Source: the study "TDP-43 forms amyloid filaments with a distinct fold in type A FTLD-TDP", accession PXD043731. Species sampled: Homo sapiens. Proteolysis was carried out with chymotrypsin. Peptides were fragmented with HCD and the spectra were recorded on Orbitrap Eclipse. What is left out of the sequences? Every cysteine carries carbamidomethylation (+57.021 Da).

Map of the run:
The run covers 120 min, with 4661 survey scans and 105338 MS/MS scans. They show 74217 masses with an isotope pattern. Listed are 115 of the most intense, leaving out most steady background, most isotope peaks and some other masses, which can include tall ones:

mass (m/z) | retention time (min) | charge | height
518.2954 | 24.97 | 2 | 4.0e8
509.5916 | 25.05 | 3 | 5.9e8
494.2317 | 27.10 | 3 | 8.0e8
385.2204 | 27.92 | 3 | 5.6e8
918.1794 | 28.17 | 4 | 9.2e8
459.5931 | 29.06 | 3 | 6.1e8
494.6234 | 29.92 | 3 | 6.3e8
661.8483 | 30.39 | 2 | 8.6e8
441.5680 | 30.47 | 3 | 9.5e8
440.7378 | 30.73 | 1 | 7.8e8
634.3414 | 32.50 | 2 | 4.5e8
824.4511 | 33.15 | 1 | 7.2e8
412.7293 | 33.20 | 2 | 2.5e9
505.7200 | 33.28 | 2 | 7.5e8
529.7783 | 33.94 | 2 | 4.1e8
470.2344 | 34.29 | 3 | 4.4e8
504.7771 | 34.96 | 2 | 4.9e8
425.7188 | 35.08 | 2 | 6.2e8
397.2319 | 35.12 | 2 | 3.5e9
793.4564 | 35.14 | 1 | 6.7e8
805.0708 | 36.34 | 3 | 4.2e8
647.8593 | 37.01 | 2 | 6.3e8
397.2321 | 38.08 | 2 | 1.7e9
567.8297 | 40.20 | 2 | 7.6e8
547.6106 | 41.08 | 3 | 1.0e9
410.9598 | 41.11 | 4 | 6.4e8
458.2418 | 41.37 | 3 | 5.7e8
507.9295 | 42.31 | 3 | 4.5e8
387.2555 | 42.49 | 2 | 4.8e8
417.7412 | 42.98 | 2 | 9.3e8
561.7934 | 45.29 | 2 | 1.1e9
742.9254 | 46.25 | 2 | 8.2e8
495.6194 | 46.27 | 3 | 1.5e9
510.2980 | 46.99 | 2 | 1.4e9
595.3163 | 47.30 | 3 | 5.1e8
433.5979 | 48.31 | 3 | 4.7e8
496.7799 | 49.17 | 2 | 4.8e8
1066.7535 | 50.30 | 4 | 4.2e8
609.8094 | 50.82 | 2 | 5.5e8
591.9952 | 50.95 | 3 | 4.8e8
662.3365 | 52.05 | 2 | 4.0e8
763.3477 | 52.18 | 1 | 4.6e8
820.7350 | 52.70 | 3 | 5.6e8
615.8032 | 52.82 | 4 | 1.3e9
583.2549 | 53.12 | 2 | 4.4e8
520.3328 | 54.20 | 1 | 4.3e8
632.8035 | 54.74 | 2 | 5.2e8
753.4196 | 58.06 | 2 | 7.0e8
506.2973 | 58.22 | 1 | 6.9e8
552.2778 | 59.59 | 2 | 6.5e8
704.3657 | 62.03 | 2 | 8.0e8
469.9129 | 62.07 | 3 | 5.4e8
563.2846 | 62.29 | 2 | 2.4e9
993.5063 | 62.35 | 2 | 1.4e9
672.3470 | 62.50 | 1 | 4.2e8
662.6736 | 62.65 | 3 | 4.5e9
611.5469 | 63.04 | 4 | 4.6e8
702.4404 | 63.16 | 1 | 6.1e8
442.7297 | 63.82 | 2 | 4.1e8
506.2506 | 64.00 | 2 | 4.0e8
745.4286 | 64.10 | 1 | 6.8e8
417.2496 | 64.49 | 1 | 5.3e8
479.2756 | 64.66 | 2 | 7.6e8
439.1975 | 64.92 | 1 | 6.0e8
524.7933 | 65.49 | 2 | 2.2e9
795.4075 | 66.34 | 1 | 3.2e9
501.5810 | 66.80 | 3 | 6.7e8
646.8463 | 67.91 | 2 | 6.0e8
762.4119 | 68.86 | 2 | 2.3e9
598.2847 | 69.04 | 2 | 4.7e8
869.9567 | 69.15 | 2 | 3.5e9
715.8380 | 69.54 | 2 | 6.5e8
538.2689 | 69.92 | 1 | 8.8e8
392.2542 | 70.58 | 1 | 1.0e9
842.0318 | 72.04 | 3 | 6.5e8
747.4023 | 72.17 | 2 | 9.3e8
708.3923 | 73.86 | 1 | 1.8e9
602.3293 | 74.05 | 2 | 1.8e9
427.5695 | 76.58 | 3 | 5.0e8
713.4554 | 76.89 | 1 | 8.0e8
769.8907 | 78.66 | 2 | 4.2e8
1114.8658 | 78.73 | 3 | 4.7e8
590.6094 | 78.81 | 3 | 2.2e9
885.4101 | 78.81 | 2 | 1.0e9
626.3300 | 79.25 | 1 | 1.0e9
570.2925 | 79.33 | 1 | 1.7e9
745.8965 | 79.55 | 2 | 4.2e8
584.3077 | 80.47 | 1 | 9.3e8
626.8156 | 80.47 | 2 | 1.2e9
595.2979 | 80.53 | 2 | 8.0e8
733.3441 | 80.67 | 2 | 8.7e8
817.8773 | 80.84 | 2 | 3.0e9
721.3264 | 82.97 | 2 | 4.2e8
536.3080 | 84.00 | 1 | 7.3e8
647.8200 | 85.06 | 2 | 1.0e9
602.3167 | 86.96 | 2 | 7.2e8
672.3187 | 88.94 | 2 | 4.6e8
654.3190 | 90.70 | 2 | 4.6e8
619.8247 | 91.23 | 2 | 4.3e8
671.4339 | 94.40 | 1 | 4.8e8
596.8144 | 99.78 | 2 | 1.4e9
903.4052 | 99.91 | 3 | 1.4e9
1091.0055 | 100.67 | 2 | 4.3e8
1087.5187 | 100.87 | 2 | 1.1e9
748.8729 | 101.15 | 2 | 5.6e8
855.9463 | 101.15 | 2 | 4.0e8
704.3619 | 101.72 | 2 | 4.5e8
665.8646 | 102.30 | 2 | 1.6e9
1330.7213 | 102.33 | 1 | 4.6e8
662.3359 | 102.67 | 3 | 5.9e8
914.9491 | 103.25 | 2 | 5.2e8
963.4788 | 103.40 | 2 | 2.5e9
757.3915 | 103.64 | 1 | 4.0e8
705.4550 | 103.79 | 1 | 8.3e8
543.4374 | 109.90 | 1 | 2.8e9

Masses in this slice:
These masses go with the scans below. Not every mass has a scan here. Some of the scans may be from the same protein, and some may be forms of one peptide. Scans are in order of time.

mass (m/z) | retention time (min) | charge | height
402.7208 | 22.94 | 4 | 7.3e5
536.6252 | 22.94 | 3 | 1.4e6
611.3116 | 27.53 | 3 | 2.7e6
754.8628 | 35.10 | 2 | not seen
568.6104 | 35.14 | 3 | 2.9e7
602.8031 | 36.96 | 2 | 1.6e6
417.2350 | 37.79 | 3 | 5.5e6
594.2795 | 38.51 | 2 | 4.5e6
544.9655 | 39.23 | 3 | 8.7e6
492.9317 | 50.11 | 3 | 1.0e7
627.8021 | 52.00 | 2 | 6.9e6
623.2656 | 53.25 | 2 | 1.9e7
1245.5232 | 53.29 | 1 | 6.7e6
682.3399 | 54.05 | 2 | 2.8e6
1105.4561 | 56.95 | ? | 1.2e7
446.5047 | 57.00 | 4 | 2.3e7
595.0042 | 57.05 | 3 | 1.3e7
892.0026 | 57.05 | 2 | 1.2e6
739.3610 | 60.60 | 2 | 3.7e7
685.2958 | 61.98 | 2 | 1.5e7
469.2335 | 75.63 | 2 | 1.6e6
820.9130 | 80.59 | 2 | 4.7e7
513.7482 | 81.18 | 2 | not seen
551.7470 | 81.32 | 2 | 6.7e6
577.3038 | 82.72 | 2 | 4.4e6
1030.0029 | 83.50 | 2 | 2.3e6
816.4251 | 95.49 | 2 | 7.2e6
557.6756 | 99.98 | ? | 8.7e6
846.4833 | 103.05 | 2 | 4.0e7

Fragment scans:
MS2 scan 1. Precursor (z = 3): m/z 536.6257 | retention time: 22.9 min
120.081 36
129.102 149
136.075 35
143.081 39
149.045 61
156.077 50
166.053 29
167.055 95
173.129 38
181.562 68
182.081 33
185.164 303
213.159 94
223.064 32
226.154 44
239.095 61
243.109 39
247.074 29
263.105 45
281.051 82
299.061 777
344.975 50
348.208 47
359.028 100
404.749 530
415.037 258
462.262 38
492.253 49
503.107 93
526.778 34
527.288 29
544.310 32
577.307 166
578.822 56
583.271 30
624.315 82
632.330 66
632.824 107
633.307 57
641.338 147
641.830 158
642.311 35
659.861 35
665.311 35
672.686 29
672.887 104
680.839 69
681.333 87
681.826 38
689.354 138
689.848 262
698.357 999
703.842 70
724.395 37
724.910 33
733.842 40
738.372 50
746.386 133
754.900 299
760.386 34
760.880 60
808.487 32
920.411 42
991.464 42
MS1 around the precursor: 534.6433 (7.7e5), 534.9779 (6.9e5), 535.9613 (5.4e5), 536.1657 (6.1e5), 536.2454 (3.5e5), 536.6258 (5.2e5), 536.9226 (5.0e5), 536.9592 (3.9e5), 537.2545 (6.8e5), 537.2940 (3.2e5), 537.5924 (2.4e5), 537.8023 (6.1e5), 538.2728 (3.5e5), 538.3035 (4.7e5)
Marked peaks:
m/z 808.487: y6
m/z 404.749: y6^2
m/z 462.262: y7^2 +D
m/z 526.778: y8^2 +E
m/z 577.307: y9^2 +T
m/z 641.338: y10^2 +Q
m/z 698.357: y11^2 +N
m/z 754.900: y12^2 +L
m/z 213.159: b2 +VL
m/z 689.354: b11^2
m/z 632.330: y10-18^2
m/z 632.824: y10-17^2
m/z 689.848: y11-17^2
m/z 746.386: y12-17^2
m/z 920.411: b8-17
m/z 680.839: b11-17^2
m/z 185.164: a2
m/z 243.109: internal-NQ
Best candidate: VLNQTEDHRQRVL
Reliability: 0.99
From: V-type proton ATPase 116 kDa subunit a 1 (ATP6V0A1, Q93050)

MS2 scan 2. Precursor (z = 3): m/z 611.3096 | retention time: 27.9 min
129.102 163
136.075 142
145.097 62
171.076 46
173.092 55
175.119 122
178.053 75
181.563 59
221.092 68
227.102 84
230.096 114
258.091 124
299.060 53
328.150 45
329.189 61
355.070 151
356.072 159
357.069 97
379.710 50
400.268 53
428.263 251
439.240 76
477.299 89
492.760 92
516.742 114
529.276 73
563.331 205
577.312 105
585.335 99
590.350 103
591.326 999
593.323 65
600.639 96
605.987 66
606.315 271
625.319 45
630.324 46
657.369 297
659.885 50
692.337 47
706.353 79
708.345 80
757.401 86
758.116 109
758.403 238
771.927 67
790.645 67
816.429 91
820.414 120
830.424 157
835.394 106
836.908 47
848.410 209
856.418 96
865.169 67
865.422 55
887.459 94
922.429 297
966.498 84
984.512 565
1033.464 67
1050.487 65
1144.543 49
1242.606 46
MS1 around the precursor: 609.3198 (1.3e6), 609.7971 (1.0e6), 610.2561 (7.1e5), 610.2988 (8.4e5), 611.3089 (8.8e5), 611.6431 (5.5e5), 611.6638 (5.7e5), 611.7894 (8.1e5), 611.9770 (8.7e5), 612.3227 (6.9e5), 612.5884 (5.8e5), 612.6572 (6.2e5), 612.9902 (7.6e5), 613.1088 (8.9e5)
Marked peaks:
m/z 657.369: y5
m/z 329.189: y5^2
m/z 379.710: y6^2 +T
m/z 887.459: y7 +E
m/z 984.512: y8 +P
m/z 492.760: y8^2
m/z 1144.543: y9 +C
m/z 428.263: b4
m/z 591.326: b5 +Y
m/z 848.410: b7 +PC
m/z 129.102: y1-18
m/z 966.498: y8-18
m/z 400.268: a4
m/z 563.331: a5
m/z 820.414: a7
m/z 328.150: internal-PET
m/z 136.075: Y immonium
Best candidate: RASLYPCPETPQERK
Reliability: 0.99
From: V-type proton ATPase 116 kDa subunit a 1 (ATP6V0A1, Q93050)

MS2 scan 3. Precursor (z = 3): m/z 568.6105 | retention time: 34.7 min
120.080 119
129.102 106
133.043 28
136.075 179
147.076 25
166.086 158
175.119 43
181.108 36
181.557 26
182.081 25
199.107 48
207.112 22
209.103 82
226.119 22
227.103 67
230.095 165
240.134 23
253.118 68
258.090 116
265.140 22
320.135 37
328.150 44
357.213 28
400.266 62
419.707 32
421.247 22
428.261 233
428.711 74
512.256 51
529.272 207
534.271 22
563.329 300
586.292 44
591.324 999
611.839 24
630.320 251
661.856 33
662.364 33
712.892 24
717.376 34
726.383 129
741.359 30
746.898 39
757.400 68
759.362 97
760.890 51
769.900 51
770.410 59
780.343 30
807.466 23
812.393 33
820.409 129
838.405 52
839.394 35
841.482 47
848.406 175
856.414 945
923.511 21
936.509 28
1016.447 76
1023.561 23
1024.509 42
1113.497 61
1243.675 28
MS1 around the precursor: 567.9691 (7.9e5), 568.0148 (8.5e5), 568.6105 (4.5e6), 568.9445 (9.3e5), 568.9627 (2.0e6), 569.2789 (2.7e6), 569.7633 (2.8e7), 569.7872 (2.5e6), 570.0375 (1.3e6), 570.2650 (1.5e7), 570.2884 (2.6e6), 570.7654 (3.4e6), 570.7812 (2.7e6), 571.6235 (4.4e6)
Against scan 2, the neutral mass is about 128.10 Da lighter. Recurring here: scan 2's b4, b5 and b7. Moved by the same mass, divided by the ion's charge: that scan's y5 to 529.272 (y4 here), y5^2 to 265.140 (y4^2 here), y7 to 759.362 (y6 here), y8 to 856.414 (y7 here), y8^2 to 428.711 (y7^2 here).
Marked peaks:
m/z 175.119: y1 +R
m/z 529.272: y4 +PQE
m/z 265.140: y4^2
m/z 630.320: y5 +T
m/z 759.362: y6 +E
m/z 856.414: y7 +P
m/z 428.711: y7^2
m/z 1016.447: y8 +C
m/z 1113.497: y9 +P
m/z 428.261: b4
m/z 591.324: b5 +Y
m/z 848.406: b7 +PC
m/z 838.405: y7-18
m/z 839.394: y7-17
m/z 419.707: y7-18^2
m/z 400.266: a4
m/z 563.329: a5
m/z 820.409: a7
m/z 199.107: internal-TP
m/z 226.119: internal-PQ
m/z 227.103: internal-PE
m/z 230.095: internal-PC-28
m/z 258.090: internal-PC
m/z 328.150: internal-PET
m/z 133.043: C(cam) immonium
m/z 136.075: Y immonium
Best candidate: RASLYPCPETPQER
Reliability: 0.99
From: V-type proton ATPase 116 kDa subunit a 1 (ATP6V0A1, Q93050)

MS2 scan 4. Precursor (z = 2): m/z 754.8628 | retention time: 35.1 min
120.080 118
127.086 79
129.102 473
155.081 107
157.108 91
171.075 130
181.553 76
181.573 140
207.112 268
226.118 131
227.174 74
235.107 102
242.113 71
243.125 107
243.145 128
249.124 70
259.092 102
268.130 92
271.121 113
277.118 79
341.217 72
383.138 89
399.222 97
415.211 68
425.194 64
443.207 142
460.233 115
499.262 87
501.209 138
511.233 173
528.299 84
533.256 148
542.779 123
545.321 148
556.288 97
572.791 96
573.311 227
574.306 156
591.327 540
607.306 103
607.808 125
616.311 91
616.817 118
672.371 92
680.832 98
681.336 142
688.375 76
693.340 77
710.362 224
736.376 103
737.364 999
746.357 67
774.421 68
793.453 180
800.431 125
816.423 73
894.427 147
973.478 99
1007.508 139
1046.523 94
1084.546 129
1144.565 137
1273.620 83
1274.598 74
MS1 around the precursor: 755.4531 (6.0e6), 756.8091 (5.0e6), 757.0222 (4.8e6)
Marked peaks:
m/z 894.427: y7
m/z 1007.508: y8 +I
m/z 1144.565: y9 +H
m/z 572.791: y9^2
m/z 1273.620: y10 +E
m/z 235.107: b2 +SF
m/z 501.209: b4 +EH
m/z 1084.546: b9
m/z 542.779: b9^2
m/z 616.311: b10^2 +F
m/z 680.832: b11^2 +E
m/z 259.092: y2-18
m/z 607.306: b10-18^2
m/z 607.808: b10-17^2
m/z 207.112: a2
m/z 120.080: F immonium
m/z 616.817: b10^2 13C
m/z 681.336: b11^2 13C
Best candidate: SFEHIREGKFEE as its M+1 isotope
Reliability: 0.99
From: V-type proton ATPase 116 kDa subunit a 1 (ATP6V0A1, Q93050)

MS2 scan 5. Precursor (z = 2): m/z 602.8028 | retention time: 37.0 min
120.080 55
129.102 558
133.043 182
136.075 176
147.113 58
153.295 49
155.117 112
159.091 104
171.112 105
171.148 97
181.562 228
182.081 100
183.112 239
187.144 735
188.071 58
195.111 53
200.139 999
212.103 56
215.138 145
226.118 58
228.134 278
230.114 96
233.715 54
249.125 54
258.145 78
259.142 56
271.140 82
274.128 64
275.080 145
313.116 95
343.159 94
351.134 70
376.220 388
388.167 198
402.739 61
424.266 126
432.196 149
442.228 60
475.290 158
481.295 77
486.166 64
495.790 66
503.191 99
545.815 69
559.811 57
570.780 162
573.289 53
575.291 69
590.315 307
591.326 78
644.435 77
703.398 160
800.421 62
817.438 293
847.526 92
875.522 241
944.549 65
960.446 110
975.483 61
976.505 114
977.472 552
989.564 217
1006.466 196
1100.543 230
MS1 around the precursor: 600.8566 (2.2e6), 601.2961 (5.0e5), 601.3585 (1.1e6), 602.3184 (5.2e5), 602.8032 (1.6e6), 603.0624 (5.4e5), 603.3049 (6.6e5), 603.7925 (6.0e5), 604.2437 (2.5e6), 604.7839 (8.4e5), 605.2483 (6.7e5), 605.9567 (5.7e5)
Marked peaks:
m/z 147.113: y1 +K
m/z 376.220: y3 +TQ
m/z 475.290: y4 +V
m/z 590.315: y5 +D
m/z 703.398: y6 +I
m/z 817.438: y7 +N
m/z 977.472: y8 +C
m/z 228.134: b2 +NL
m/z 388.167: b3 +C
m/z 129.102: y1-18
m/z 258.145: y2-17
m/z 573.289: y5-17
m/z 800.421: y7-17
m/z 960.446: y8-17
m/z 200.139: a2
m/z 343.159: internal-NID
m/z 442.228: internal-NIDV
m/z 503.191: internal-CNID
m/z 133.043: C(cam) immonium
Best candidate: NLCNIDVTQK
Reliability: 0.99
From: V-type proton ATPase 116 kDa subunit a 1 (ATP6V0A1, Q93050)

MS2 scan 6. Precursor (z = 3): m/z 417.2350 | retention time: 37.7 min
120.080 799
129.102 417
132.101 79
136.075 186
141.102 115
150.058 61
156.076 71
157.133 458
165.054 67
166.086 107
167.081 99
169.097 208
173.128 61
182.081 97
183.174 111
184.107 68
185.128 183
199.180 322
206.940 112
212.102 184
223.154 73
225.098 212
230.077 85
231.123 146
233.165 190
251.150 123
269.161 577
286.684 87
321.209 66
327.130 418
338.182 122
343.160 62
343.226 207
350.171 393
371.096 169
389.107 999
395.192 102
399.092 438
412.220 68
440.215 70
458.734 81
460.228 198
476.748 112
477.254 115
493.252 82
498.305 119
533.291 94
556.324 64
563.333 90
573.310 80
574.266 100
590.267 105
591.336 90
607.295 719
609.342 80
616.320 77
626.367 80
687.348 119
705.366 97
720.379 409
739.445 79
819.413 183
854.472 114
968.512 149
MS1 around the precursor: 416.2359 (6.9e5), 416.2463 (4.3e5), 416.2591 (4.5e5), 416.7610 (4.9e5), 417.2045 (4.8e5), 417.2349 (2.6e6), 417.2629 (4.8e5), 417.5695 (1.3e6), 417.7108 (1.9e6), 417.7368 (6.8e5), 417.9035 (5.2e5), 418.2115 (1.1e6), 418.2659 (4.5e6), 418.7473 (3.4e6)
Marked peaks:
m/z 132.101: y1 +L
m/z 269.161: y2 +H
m/z 498.305: y4 +TK
m/z 626.367: y5 +Q
m/z 739.445: y6 +L
m/z 854.472: y7 +D
m/z 968.512: y8 +N
m/z 533.291: y9^2 +P
m/z 185.128: b2 +LA
m/z 251.150: y2-18
m/z 609.342: y5-17
m/z 157.133: a2
Best candidate: LAPNDLQTKHL
Reliability: 0.99
From: Atlastin-1 (ATL1, Q8WXF7)

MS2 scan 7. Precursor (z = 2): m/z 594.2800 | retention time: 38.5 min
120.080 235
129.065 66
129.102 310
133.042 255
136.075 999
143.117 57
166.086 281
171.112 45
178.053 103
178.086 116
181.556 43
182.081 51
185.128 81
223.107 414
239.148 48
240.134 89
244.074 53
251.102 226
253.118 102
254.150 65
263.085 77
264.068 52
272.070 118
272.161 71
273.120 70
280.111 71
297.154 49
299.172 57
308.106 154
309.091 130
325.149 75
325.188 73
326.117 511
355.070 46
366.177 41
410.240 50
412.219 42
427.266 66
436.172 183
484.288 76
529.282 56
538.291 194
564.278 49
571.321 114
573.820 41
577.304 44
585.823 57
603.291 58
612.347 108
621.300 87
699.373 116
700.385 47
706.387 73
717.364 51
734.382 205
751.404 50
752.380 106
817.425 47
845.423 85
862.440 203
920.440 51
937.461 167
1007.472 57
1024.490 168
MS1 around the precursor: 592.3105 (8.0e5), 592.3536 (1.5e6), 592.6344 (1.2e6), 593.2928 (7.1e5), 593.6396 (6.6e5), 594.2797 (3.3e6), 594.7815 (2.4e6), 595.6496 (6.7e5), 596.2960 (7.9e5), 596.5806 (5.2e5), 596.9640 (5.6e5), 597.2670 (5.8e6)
Marked peaks:
m/z 166.086: y1 +F
m/z 326.117: y2 +C
m/z 752.380: y6
m/z 937.461: y8 +GQ
m/z 1024.490: y9 +S
m/z 251.102: b2 +YS
m/z 564.278: b5 +GQK
m/z 621.300: b6 +G
m/z 734.382: b7 +I
m/z 862.440: b8 +Q
m/z 308.106: y2-18
m/z 920.440: y8-17
m/z 1007.472: y9-17
m/z 603.291: b6-18
m/z 717.364: b7-17
m/z 845.423: b8-17
m/z 223.107: a2
m/z 706.387: a7
m/z 143.117: internal-GI-28
m/z 171.112: internal-GI
m/z 273.120: internal-SGQ
m/z 299.172: internal-GIQ
m/z 427.266: internal-QKGI
m/z 120.080: F immonium
m/z 133.042: C(cam) immonium
m/z 136.075: Y immonium
Best candidate: YSGQKGIQCF
Reliability: 0.99
From: V-type proton ATPase 116 kDa subunit a 1 (ATP6V0A1, Q93050)

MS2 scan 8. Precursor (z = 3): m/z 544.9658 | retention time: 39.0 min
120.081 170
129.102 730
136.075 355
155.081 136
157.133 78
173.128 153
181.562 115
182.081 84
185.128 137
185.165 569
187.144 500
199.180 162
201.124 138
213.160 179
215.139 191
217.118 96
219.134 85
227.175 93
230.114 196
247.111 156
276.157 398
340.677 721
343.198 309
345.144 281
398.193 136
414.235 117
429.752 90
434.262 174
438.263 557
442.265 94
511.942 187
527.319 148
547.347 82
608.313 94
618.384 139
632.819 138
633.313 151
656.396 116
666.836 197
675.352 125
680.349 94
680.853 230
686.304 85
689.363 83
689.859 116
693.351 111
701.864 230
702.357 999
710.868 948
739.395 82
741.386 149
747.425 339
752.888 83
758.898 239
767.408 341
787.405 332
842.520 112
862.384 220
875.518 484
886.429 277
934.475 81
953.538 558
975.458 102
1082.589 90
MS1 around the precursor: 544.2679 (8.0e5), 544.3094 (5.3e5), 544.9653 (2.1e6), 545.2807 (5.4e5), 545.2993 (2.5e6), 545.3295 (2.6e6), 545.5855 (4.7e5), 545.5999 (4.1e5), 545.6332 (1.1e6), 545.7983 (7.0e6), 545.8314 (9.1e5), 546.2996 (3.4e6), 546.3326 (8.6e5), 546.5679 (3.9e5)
Marked peaks:
m/z 276.157: y4^2
m/z 680.349: y5 +E
m/z 340.677: y5^2
m/z 398.193: y6^2 +D
m/z 675.352: y11^2
m/z 710.868: y12^2 +A
m/z 767.408: y13^2 +I
m/z 511.942: y13^3
m/z 213.160: b2 +VI
m/z 953.538: b9
m/z 1082.589: b10 +E
m/z 666.836: y11-17^2
m/z 701.864: y12-18^2
m/z 702.357: y12-17^2
m/z 758.898: y13-17^2
m/z 185.165: a2
m/z 157.133: internal-IA-28
m/z 185.128: internal-IA
m/z 136.075: Y immonium
Best candidate: VIAGVRLEDEGRYR
Reliability: 0.90
From: Hyaluronan and proteoglycan link protein 2 (HAPLN2, Q9GZV7)

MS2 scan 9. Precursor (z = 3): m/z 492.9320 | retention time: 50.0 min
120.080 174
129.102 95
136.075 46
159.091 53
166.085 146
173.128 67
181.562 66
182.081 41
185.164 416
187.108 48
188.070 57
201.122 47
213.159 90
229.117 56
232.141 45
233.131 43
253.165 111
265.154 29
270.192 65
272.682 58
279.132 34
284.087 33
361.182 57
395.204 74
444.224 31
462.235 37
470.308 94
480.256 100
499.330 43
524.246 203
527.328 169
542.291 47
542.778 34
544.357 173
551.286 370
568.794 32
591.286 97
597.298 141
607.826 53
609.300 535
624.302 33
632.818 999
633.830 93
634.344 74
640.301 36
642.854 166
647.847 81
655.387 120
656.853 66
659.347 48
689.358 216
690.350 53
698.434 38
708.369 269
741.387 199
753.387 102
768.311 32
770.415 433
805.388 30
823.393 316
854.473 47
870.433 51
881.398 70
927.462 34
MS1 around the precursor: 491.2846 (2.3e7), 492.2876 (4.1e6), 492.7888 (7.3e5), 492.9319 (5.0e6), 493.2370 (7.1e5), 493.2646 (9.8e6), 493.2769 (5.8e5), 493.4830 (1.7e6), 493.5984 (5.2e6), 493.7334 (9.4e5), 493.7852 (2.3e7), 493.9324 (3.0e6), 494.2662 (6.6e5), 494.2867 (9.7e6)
Relative to scan 8, the neutral mass is about 156.10 Da lighter. The peaks in common include scan 8's b2. Shifted by that mass, divided by the ion's charge: that scan's y5 to 524.246 (y4 here), y11^2 to 597.298 (y10^2 here), y12^2 to 632.818 (y11^2 here), y13^2 to 689.358 (y12^2 here).
Marked peaks:
m/z 182.081: y1 +Y
m/z 395.204: y3 +GR
m/z 524.246: y4 +E
m/z 768.311: y6 +ED
m/z 881.398: y7 +L
m/z 568.794: y9^2 +VR
m/z 597.298: y10^2 +G
m/z 632.818: y11^2 +A
m/z 689.358: y12^2 +I
m/z 213.159: b2 +VI
m/z 624.302: y11-17^2
m/z 185.164: a2
m/z 136.075: Y immonium
Best candidate: VIAGVRLEDEGRY
Reliability: 0.99
From: Hyaluronan and proteoglycan link protein 2 (HAPLN2, Q9GZV7)

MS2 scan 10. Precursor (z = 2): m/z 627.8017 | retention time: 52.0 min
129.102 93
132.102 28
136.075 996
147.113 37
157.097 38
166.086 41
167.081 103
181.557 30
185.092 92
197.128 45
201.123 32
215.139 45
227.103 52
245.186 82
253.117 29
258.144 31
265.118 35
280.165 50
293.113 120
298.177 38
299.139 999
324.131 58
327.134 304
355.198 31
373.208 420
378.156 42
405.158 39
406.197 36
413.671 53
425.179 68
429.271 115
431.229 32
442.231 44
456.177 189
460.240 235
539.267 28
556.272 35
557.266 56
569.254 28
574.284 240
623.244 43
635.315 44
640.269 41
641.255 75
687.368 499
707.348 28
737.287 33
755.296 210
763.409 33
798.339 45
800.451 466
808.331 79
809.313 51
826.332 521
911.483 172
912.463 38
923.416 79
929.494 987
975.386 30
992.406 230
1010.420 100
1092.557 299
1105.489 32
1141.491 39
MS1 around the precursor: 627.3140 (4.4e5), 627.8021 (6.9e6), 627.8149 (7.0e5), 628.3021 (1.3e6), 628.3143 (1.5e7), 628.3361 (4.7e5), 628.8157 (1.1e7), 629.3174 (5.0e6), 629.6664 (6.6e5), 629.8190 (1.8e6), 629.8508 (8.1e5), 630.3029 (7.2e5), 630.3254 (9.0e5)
Marked peaks:
m/z 132.102: y1 +L
m/z 245.186: y2 +L
m/z 429.271: y4 +PS
m/z 324.131: b3 +DAH
m/z 425.179: b4 +T
m/z 641.255: b6 +SE
m/z 755.296: b7 +N
m/z 378.156: b7^2
m/z 826.332: b8 +A
m/z 413.671: b8^2
m/z 1010.420: b10 +PS
m/z 623.244: b6-18
m/z 737.287: b7-18
m/z 809.313: b8-17
m/z 405.158: b8-17^2
m/z 992.406: b10-18
m/z 1105.489: b11-18
m/z 798.339: a8
m/z 280.165: internal-PSL-18
m/z 298.177: internal-PSL
Best candidate: DAHTSENAPSLL
Reliability: 0.99
From: V-type proton ATPase 116 kDa subunit a 1 (ATP6V0A1, Q93050)

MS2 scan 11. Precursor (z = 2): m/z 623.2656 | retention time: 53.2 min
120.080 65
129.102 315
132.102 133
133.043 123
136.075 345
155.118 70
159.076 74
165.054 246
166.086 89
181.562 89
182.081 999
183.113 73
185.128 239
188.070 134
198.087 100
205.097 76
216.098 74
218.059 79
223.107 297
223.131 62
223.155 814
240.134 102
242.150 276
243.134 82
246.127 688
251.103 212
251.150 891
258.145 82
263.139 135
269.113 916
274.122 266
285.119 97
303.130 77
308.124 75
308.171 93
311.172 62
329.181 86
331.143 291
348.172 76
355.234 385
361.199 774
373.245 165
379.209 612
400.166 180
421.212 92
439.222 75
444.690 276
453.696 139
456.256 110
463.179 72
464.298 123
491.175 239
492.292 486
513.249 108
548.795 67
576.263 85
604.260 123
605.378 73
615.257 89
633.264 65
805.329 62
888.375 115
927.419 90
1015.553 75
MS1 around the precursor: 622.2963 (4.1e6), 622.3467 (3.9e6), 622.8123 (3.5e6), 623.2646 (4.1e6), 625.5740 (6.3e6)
Marked peaks:
m/z 182.081: y1 +Y
m/z 269.113: y2 +S
m/z 274.122: b2 +CL
m/z 331.143: b3 +G
m/z 491.175: b4 +C
m/z 604.260: b5 +I
m/z 805.329: b7 +SN
m/z 251.103: y2-18
m/z 888.375: b8-18
m/z 133.043: a1
m/z 246.127: a2
m/z 463.179: a4
m/z 576.263: a5
m/z 285.119: internal-SNT-18
m/z 303.130: internal-SNT
m/z 136.075: Y immonium
Best candidate: CLGCISNTASY
Reliability: 0.99
From: V-type proton ATPase 116 kDa subunit a 1 (ATP6V0A1, Q93050) (or a close relative)

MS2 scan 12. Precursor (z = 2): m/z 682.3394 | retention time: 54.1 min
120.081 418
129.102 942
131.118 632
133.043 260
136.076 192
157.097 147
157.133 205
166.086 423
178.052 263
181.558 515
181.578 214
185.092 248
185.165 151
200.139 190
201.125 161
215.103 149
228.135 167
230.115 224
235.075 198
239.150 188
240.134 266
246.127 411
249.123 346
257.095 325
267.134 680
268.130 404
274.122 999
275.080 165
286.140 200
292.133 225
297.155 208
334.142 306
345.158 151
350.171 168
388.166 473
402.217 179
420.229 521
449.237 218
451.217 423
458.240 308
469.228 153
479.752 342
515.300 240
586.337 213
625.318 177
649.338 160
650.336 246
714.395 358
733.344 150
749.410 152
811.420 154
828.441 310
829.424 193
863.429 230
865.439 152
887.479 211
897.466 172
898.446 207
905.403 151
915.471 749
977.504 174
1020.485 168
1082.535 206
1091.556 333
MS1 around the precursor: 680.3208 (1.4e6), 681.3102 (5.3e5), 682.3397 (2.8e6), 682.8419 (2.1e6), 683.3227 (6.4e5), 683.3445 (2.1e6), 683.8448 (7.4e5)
Marked peaks:
m/z 292.133: y2 +CL
m/z 420.229: y3 +K
m/z 649.338: y5 +TQ
m/z 863.429: y7 +DV
m/z 274.122: b2 +LC
m/z 388.166: b3 +N
m/z 402.217: y3-18
m/z 479.752: y8-18^2
m/z 246.127: a2
m/z 133.043: C(cam) immonium
Best candidate: LCNIDVTQKCL
Reliability: 0.99
From: V-type proton ATPase 116 kDa subunit a 1 (ATP6V0A1, Q93050)

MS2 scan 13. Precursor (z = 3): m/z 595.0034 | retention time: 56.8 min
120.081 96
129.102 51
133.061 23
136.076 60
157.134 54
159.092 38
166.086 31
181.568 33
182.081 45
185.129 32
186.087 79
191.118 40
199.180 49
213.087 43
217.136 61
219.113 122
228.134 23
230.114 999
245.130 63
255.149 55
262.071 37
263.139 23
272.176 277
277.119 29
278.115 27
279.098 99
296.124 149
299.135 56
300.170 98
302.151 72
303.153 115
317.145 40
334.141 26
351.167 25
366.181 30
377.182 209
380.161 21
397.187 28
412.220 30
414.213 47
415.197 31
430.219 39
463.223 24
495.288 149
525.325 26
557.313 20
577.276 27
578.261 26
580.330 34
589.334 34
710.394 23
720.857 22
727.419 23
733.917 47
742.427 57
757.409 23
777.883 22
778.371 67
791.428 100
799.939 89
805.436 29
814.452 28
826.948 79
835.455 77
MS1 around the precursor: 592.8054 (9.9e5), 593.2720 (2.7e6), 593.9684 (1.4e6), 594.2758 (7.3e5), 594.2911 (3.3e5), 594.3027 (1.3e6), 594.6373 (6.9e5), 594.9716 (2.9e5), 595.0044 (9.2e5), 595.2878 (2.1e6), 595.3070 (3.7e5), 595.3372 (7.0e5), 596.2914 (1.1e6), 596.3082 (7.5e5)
Marked peaks:
m/z 525.325: y4
m/z 727.419: y6 +TT
m/z 742.427: y13^2
m/z 495.288: y13^3
m/z 799.939: y14^2 +D
m/z 835.455: y15^2 +A
m/z 185.129: b2 +LA
m/z 710.394: y6-17
m/z 733.917: y13-17^2
m/z 791.428: y14-17^2
m/z 826.948: y15-17^2
m/z 157.134: a2
m/z 589.334: prec-17^3
m/z 120.081: F immonium
Best candidate: LADGSVRFPITTPRPR
Reliability: 0.90
From: Hyaluronan and proteoglycan link protein 2 (HAPLN2, Q9GZV7)

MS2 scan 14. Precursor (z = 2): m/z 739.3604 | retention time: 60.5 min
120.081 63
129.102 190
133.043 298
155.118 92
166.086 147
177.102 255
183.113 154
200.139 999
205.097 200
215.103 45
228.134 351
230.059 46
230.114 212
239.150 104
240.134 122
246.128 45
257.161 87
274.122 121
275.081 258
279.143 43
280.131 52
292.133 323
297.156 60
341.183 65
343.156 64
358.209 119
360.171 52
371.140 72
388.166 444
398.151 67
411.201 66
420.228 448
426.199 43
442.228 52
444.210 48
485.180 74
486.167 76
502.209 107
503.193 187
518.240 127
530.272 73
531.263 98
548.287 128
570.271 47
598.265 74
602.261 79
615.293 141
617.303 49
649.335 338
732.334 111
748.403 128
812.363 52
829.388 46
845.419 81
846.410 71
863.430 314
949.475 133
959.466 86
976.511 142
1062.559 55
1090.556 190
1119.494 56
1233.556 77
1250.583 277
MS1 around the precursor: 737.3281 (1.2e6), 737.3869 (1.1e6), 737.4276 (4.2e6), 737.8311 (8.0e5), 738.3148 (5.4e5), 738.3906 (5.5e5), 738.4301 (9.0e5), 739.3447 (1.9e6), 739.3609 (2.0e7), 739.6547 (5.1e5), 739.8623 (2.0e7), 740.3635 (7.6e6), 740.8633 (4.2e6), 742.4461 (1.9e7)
Against scan 12, the neutral mass is about 114.04 Da heavier. The peaks in common include scan 12's y2, y3, y5 and y7. Shifted by that mass: that scan's b2 to 388.166 (b3 here), b3 to 502.209 (b4 here).
Marked peaks:
m/z 292.133: y2 +CL
m/z 420.228: y3 +K
m/z 548.287: y4 +Q
m/z 649.335: y5 +T
m/z 748.403: y6 +V
m/z 863.430: y7 +D
m/z 976.511: y8 +I
m/z 1090.556: y9 +N
m/z 1250.583: y10 +C
m/z 228.134: b2 +NL
m/z 388.166: b3 +C
m/z 502.209: b4 +N
m/z 615.293: b5 +I
m/z 829.388: b7 +DV
m/z 274.122: y2-18
m/z 530.272: y4-18
m/z 531.263: y4-17
m/z 845.419: y7-18
m/z 846.410: y7-17
m/z 1233.556: y10-17
m/z 371.140: b3-17
m/z 485.180: b4-17
m/z 598.265: b5-17
m/z 812.363: b7-17
m/z 200.139: a2
m/z 360.171: a3
m/z 215.103: internal-DV
m/z 230.114: internal-TQ
m/z 257.161: internal-QK
m/z 275.081: internal-CN
m/z 358.209: internal-TQK
m/z 442.228: internal-NIDV
m/z 444.210: internal-DVTQ
m/z 503.193: internal-CNID
m/z 518.240: internal-TQKC
m/z 133.043: C(cam) immonium
Best candidate: NLCNIDVTQKCL
Reliability: 0.99
From: V-type proton ATPase 116 kDa subunit a 1 (ATP6V0A1, Q93050)

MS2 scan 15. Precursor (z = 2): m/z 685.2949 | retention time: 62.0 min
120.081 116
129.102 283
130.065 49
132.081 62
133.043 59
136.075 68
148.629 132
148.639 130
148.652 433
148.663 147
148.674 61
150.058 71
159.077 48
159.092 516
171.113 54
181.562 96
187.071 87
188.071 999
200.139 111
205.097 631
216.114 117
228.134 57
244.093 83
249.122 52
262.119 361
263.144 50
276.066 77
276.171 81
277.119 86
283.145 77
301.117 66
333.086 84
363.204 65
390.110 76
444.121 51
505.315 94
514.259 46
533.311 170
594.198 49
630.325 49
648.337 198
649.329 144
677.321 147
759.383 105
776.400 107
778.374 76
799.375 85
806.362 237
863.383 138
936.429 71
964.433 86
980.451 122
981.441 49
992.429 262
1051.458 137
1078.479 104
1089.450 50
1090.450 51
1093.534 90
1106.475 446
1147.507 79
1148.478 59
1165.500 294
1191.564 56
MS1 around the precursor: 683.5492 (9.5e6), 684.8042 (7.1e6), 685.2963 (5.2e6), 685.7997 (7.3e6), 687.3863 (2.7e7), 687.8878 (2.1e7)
Marked peaks:
m/z 205.097: y1 +W
m/z 262.119: y2 +G
m/z 594.198: y5 +CDG
m/z 276.171: b2 +KF
m/z 363.204: b3 +S
m/z 533.311: b5 +GL
m/z 648.337: b6 +D
m/z 776.400: b7 +Q
m/z 936.429: b8 +C
m/z 1051.458: b9 +D
m/z 1165.500: b11 +GG
m/z 630.325: b6-18
m/z 1148.478: b11-17
m/z 505.315: a5
m/z 333.086: internal-CDG
m/z 390.110: internal-CDGG
m/z 120.081: F immonium
m/z 133.043: C(cam) immonium
m/z 159.092: W immonium
Best candidate: KFSGLDQCDGGW
Reliability: 0.99
From: Hyaluronan and proteoglycan link protein 2 (HAPLN2, Q9GZV7)

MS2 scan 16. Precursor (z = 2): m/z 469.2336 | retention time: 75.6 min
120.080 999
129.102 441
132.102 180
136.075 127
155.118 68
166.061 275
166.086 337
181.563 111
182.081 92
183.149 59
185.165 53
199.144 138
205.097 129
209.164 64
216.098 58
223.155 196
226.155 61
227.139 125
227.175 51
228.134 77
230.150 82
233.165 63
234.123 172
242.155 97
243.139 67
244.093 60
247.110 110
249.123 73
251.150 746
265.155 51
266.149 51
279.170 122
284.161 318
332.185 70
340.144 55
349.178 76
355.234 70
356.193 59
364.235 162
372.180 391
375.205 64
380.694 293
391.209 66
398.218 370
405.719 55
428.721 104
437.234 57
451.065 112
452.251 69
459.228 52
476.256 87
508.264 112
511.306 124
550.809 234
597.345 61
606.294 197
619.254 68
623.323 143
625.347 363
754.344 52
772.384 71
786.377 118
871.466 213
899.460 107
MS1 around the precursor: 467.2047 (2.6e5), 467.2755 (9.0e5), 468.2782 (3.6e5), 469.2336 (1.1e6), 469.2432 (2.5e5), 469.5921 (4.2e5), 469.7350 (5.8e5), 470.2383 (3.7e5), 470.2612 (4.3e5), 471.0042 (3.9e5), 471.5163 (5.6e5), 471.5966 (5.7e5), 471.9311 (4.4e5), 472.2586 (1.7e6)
Marked peaks:
m/z 166.086: y1 +F
m/z 251.150: b2 +IH
m/z 398.218: b3 +F
m/z 511.306: b4 +I
m/z 625.347: b5 +N
m/z 772.384: b6 +M(+15.99)
m/z 249.123: y2-64
m/z 623.323: y5-64
m/z 223.155: a2
m/z 437.234: prec-64^2
m/z 375.205: internal-FIN
m/z 120.080: F immonium
Best candidate: IHFINM(+15.99)F
Reliability: 0.98
From: V-type proton ATPase 116 kDa subunit a 1 (ATP6V0A1, Q93050) (or a close relative)

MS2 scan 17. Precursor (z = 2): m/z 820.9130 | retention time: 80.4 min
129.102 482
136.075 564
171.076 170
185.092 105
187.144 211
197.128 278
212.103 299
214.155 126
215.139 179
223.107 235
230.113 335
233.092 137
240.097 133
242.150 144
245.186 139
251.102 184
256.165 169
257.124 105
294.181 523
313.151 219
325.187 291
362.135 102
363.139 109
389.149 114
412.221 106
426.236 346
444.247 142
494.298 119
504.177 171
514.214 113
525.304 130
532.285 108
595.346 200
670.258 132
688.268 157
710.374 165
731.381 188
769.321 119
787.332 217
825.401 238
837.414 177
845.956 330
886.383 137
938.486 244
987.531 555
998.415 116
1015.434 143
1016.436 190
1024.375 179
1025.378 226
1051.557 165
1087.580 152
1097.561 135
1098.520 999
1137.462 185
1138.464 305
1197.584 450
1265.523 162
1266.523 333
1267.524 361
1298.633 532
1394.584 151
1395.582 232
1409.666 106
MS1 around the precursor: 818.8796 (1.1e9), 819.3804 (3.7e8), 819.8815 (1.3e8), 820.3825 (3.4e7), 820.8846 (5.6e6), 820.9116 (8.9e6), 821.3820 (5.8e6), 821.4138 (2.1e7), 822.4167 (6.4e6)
Marked peaks:
m/z 294.181: y2 +KF
m/z 494.298: y4 +TV
m/z 595.346: y5 +T
m/z 710.374: y6 +D
m/z 825.401: y7 +D
m/z 938.486: y8 +L
m/z 1098.520: y9 +C
m/z 1197.584: y10 +V
m/z 1298.633: y11 +T
m/z 215.139: b2 +LT
m/z 444.247: b4 +QT
m/z 1409.666: y12-17
m/z 197.128: b2-18
m/z 325.187: b3-18
m/z 426.236: b4-18
m/z 525.304: b5-18
m/z 187.144: a2
m/z 389.149: internal-CLD
m/z 504.177: internal-CLDD
Best candidate: LTQTVCLDDTTVKF
Reliability: 0.99
From: Ras-related protein Rab-5A (RAB5A, P20339) (or a close relative)

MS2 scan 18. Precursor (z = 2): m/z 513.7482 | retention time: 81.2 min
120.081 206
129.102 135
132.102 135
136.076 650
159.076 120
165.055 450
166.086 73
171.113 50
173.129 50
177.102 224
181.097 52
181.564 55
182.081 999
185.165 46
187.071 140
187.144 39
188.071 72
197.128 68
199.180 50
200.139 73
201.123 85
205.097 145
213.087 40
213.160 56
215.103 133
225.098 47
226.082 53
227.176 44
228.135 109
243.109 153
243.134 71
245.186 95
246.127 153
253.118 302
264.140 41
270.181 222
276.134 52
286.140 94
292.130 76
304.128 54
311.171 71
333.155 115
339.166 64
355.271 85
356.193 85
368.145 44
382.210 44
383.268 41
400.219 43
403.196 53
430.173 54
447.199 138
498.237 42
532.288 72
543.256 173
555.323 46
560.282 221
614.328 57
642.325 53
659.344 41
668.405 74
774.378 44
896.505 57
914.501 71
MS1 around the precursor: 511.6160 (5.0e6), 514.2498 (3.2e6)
Marked peaks:
m/z 182.081: y1 +Y
m/z 253.118: y2 +A
m/z 368.145: y3 +D
m/z 205.097: b2 +GF
m/z 333.155: b3 +Q
m/z 447.199: b4 +N
m/z 560.282: b5 +I
m/z 659.344: b6 +V
m/z 774.378: b7 +D
m/z 430.173: b4-17
m/z 543.256: b5-17
m/z 642.325: b6-17
m/z 177.102: a2
m/z 532.288: a5
m/z 159.076: internal-DA-28
m/z 185.165: internal-IV-28
m/z 187.071: internal-DA
m/z 200.139: internal-NI-28
m/z 213.160: internal-IV
m/z 215.103: internal-VD
m/z 228.135: internal-NI
m/z 243.109: internal-QN
m/z 276.134: internal-FQ
m/z 286.140: internal-VDA
m/z 356.193: internal-QNI
m/z 120.081: F immonium
m/z 136.076: Y immonium
Best candidate: GFQNIVDAY
Reliability: 0.99
From: V-type proton ATPase 116 kDa subunit a 1 (ATP6V0A1, Q93050) (or a close relative)

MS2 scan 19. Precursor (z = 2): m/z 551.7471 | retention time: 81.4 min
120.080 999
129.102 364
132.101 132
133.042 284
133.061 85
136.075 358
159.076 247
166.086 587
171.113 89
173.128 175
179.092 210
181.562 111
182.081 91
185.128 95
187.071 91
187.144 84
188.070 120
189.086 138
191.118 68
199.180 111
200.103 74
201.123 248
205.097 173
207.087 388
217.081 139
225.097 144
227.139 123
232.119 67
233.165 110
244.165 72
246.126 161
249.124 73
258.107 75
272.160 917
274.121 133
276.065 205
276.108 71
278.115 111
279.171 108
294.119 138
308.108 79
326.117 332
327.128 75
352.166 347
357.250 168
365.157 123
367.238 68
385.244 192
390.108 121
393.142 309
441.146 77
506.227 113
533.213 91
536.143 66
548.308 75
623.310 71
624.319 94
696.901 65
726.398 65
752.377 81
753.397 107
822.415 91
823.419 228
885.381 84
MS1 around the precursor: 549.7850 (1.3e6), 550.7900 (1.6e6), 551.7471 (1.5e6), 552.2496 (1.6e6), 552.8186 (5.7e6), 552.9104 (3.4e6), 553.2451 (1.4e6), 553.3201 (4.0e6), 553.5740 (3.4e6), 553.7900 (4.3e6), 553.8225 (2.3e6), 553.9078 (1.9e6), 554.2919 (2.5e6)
Marked peaks:
m/z 166.086: y1 +F
m/z 326.117: y2 +C
m/z 441.146: y3 +D
m/z 159.076: b2 +TG
m/z 272.160: b3 +L
m/z 385.244: b4 +I
m/z 548.308: b5 +Y
m/z 308.108: y2-18
m/z 367.238: b4-18
m/z 244.165: a3
m/z 357.250: a4
m/z 390.108: internal-NDC
m/z 393.142: internal-YND
m/z 506.227: internal-IYND
m/z 120.080: F immonium
m/z 133.042: C(cam) immonium
m/z 136.075: Y immonium
Best candidate: TGLIYNDCF
Reliability: 0.99
From: V-type proton ATPase 116 kDa subunit a 1 (ATP6V0A1, Q93050) (or a close relative)

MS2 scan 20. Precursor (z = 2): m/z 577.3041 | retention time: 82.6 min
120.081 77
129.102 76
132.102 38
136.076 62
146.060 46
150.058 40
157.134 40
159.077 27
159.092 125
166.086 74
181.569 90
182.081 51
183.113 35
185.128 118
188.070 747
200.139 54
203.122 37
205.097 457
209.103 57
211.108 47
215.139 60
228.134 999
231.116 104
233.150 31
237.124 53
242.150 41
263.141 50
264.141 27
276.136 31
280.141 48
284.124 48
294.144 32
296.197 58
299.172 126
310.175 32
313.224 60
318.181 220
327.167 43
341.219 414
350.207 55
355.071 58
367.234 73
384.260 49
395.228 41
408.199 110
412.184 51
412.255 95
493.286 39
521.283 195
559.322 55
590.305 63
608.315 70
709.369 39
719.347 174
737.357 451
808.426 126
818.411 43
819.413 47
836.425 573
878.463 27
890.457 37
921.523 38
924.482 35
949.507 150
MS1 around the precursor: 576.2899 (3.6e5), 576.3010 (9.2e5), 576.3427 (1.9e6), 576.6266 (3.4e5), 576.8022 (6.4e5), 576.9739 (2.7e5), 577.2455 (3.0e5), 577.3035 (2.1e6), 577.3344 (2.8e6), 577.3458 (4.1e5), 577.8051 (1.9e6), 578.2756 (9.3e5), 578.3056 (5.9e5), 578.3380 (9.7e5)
Marked peaks:
m/z 205.097: y1 +W
m/z 318.181: y2 +L
m/z 209.103: b2 +AH
m/z 280.141: b3 +A
m/z 408.199: b4 +Q
m/z 521.283: b5 +L
m/z 608.315: b6 +S
m/z 737.357: b7 +E
m/z 836.425: b8 +V
m/z 949.507: b9 +L
m/z 590.305: b6-18
m/z 719.347: b7-18
m/z 818.411: b8-18
m/z 493.286: a5
m/z 808.426: a8
m/z 159.092: W immonium
Best candidate: AHAQLSEVLW
Reliability: 0.99
From: V-type proton ATPase 116 kDa subunit a 1 (ATP6V0A1, Q93050) (or a close relative)

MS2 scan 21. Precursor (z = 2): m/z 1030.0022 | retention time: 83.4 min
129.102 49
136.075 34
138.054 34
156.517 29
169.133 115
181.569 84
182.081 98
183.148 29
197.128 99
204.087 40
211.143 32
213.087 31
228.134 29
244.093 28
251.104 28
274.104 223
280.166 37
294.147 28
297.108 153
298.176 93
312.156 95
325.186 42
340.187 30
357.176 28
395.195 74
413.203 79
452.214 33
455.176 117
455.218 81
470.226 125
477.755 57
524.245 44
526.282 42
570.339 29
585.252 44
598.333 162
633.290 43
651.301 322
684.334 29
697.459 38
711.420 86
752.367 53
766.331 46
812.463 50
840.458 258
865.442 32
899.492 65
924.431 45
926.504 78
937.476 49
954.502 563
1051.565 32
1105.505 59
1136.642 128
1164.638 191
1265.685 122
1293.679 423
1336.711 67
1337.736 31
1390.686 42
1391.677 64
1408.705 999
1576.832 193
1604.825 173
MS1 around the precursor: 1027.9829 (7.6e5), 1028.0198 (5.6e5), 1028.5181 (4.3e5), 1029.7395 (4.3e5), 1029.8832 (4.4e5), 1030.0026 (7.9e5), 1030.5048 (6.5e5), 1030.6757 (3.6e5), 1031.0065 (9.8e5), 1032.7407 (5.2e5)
Marked peaks:
m/z 182.081: y1 +Y
m/z 297.108: y2 +D
m/z 455.176: y4 +TG
m/z 651.301: y6 +PV
m/z 766.331: y7 +D
m/z 1105.505: y10 +PLE
m/z 598.333: b5
m/z 711.420: b6 +I
m/z 840.458: b7 +E
m/z 954.502: b8 +N
m/z 1051.565: b9 +P
m/z 526.282: b9^2
m/z 1164.638: b10 +L
m/z 1293.679: b11 +E
m/z 1408.705: b12 +D
m/z 1604.825: b14 +PV
m/z 633.290: y6-18
m/z 937.476: b8-17
m/z 1390.686: b12-18
m/z 1391.677: b12-17
m/z 570.339: a5
m/z 812.463: a7
m/z 926.504: a8
m/z 1136.642: a10
m/z 1265.685: a11
m/z 1576.832: a14
m/z 169.133: internal-PV-28
m/z 183.148: internal-PL-28
m/z 197.128: internal-PV
m/z 211.143: internal-PL
m/z 213.087: internal-DP
m/z 244.093: internal-EN
m/z 274.104: internal-TGD
m/z 280.166: internal-PVT-18
m/z 298.176: internal-PVT
m/z 312.156: internal-DPV
m/z 325.186: internal-NPL
m/z 340.187: internal-PLE
m/z 357.176: internal-IEN
m/z 413.203: internal-DPVT
m/z 470.226: internal-PVTGD
m/z 136.075: Y immonium
Best candidate: LRQAEIENPLEDPVTGDY
Reliability: 0.99
From: V-type proton ATPase 116 kDa subunit a 1 (ATP6V0A1, Q93050)

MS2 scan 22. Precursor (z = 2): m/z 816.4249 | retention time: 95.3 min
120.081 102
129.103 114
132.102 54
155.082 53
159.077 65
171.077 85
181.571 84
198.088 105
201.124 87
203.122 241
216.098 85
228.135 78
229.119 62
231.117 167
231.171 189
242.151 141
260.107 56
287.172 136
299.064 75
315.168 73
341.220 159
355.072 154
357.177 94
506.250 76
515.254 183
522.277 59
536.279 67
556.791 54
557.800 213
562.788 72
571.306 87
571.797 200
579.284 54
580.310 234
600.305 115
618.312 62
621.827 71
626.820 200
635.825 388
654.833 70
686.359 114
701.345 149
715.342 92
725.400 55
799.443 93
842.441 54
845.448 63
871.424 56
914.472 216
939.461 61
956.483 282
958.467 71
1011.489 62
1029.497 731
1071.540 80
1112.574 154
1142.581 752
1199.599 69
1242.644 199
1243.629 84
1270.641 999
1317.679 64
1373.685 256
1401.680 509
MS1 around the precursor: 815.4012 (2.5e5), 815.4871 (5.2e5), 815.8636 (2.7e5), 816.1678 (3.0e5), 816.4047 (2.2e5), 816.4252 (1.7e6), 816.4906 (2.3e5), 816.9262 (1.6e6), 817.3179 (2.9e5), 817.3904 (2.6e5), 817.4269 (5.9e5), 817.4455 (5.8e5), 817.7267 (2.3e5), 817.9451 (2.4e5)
Marked peaks:
m/z 132.102: y1 +L
m/z 231.171: y2 +V
m/z 1317.679: y11
m/z 159.077: b2 +AS
m/z 216.098: b3 +G
m/z 315.168: b4 +V
m/z 686.359: b7 +NTR
m/z 799.443: b8 +I
m/z 914.472: b9 +D
m/z 1029.497: b10 +D
m/z 515.254: b10^2
m/z 1142.581: b11 +L
m/z 571.797: b11^2
m/z 1270.641: b12 +Q
m/z 635.825: b12^2
m/z 1401.680: b13 +M
m/z 701.345: b13^2
m/z 198.088: b3-18
m/z 1011.489: b10-18
m/z 506.250: b10-18^2
m/z 562.788: b11-18^2
m/z 626.820: b12-18^2
m/z 287.172: a4
m/z 1242.644: a12
m/z 1373.685: a13
m/z 201.124: internal-ID-28
m/z 203.122: internal-MV-28
m/z 229.119: internal-ID
m/z 231.117: internal-MV
m/z 242.151: internal-LQ
m/z 260.107: internal-QM
m/z 357.177: internal-DLQ
Best candidate: ASGVNTRIDDLQMVL
Reliability: 0.99
From: V-type proton ATPase 116 kDa subunit a 1 (ATP6V0A1, Q93050)

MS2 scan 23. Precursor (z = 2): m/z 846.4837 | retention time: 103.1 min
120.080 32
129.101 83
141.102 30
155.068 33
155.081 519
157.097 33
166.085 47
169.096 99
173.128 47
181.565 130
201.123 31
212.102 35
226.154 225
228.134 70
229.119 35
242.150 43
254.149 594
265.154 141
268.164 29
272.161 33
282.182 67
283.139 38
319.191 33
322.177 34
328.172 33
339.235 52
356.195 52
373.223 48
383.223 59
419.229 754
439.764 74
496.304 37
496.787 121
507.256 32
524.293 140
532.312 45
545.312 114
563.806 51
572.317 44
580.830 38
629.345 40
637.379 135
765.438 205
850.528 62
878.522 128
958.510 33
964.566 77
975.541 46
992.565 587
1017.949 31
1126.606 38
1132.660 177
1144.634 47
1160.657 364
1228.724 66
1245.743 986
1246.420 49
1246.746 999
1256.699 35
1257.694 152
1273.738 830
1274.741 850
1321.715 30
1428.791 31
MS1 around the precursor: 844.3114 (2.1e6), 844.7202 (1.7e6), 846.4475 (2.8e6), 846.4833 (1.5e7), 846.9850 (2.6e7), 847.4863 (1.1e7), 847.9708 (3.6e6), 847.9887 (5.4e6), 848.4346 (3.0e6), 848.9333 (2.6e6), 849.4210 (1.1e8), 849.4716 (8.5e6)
Marked peaks:
m/z 166.085: y1 +F
m/z 265.154: y2 +V
m/z 322.177: y3 +G
m/z 419.229: y4 +P
m/z 532.312: y5 +L
m/z 328.172: b3 +RGN
m/z 524.293: b5 +PV
m/z 637.379: b6 +L
m/z 765.438: b7 +Q
m/z 878.522: b8 +L
m/z 439.764: b8^2
m/z 992.565: b9 +N
m/z 496.787: b9^2
m/z 545.312: b10^2 +P
m/z 1160.657: b11 +A
m/z 580.830: b11^2
m/z 1273.738: b12 +L
m/z 975.541: b9-17
m/z 572.317: b11-17^2
m/z 1256.699: b12-17
m/z 850.528: a8
m/z 964.566: a9
m/z 1132.660: a11
m/z 1245.743: a12
m/z 254.149: internal-PGV
m/z 268.164: internal-LPG
m/z 282.182: internal-PAL
m/z 283.139: internal-NPA
m/z 356.195: internal-QLN
m/z 120.080: F immonium
m/z 1246.746: a12 13C
m/z 1274.741: b12 13C
Best candidate: RGNPVLQLNPALPGVF
Reliability: 0.99
From: V-type proton ATPase 116 kDa subunit a 1 (ATP6V0A1, Q93050)

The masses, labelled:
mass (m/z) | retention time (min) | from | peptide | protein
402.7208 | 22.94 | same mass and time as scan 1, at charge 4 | VLNQTEDHRQRVL | ATP6V0A1
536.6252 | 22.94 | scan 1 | VLNQTEDHRQRVL | ATP6V0A1
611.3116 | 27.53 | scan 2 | RASLYPCPETPQERK | ATP6V0A1
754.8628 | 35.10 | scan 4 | SFEHIREGKFEE as its M+1 isotope | ATP6V0A1
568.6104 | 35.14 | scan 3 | RASLYPCPETPQER | ATP6V0A1
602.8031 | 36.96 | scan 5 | NLCNIDVTQK | ATP6V0A1
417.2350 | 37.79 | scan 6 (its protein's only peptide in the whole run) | LAPNDLQTKHL | ATL1 (rests on one peptide)
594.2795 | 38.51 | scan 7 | YSGQKGIQCF | ATP6V0A1
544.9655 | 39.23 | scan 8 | VIAGVRLEDEGRYR | HAPLN2
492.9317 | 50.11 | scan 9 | VIAGVRLEDEGRY | HAPLN2
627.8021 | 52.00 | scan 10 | DAHTSENAPSLL | ATP6V0A1
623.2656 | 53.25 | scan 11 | CLGCISNTASY | ATP6V0A1 (or a close relative)
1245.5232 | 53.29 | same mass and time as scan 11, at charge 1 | CLGCISNTASY | ATP6V0A1 (or a close relative)
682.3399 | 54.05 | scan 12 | LCNIDVTQKCL | ATP6V0A1
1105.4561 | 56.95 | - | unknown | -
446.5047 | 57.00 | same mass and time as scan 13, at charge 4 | LADGSVRFPITTPRPR | HAPLN2
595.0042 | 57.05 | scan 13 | LADGSVRFPITTPRPR | HAPLN2
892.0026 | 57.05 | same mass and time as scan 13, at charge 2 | LADGSVRFPITTPRPR | HAPLN2
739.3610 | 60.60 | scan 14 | NLCNIDVTQKCL | ATP6V0A1
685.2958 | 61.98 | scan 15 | KFSGLDQCDGGW | HAPLN2
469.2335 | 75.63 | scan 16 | IHFINM(+15.99)F | ATP6V0A1 (or a close relative)
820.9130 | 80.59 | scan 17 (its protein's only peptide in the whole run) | LTQTVCLDDTTVKF | RAB5A (or a close relative) (rests on one peptide)
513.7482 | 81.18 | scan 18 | GFQNIVDAY | ATP6V0A1 (or a close relative)
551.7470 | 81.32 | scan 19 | TGLIYNDCF | ATP6V0A1 (or a close relative)
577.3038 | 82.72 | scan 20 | AHAQLSEVLW | ATP6V0A1 (or a close relative)
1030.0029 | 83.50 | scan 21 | LRQAEIENPLEDPVTGDY | ATP6V0A1
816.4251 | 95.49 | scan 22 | ASGVNTRIDDLQMVL | ATP6V0A1
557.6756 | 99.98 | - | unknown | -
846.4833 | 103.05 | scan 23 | RGNPVLQLNPALPGVF | ATP6V0A1

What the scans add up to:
- Scans 1, 2, 3, 4, 5, 7, 10, 11, 12, 14, 16, 18, 19, 20, 21, 22 and 23: 17 peptides of V-type proton ATPase 116 kDa subunit a 1 (ATP6V0A1, Q93050). These scans cover residues 197-214, 241-255, 258-283, 308-319, 373-381, 460-468, 495-510, 598-616, 629-638, 728-738, 747-756 and 826-837 of its 837 residues. 5 of the peptides could also come from a close relative.
- Scans 8, 9, 13 and 15: 4 peptides of Hyaluronan and proteoglycan link protein 2 (HAPLN2, Q9GZV7). These scans cover residues 114-127 and 283-310 of its 340 residues.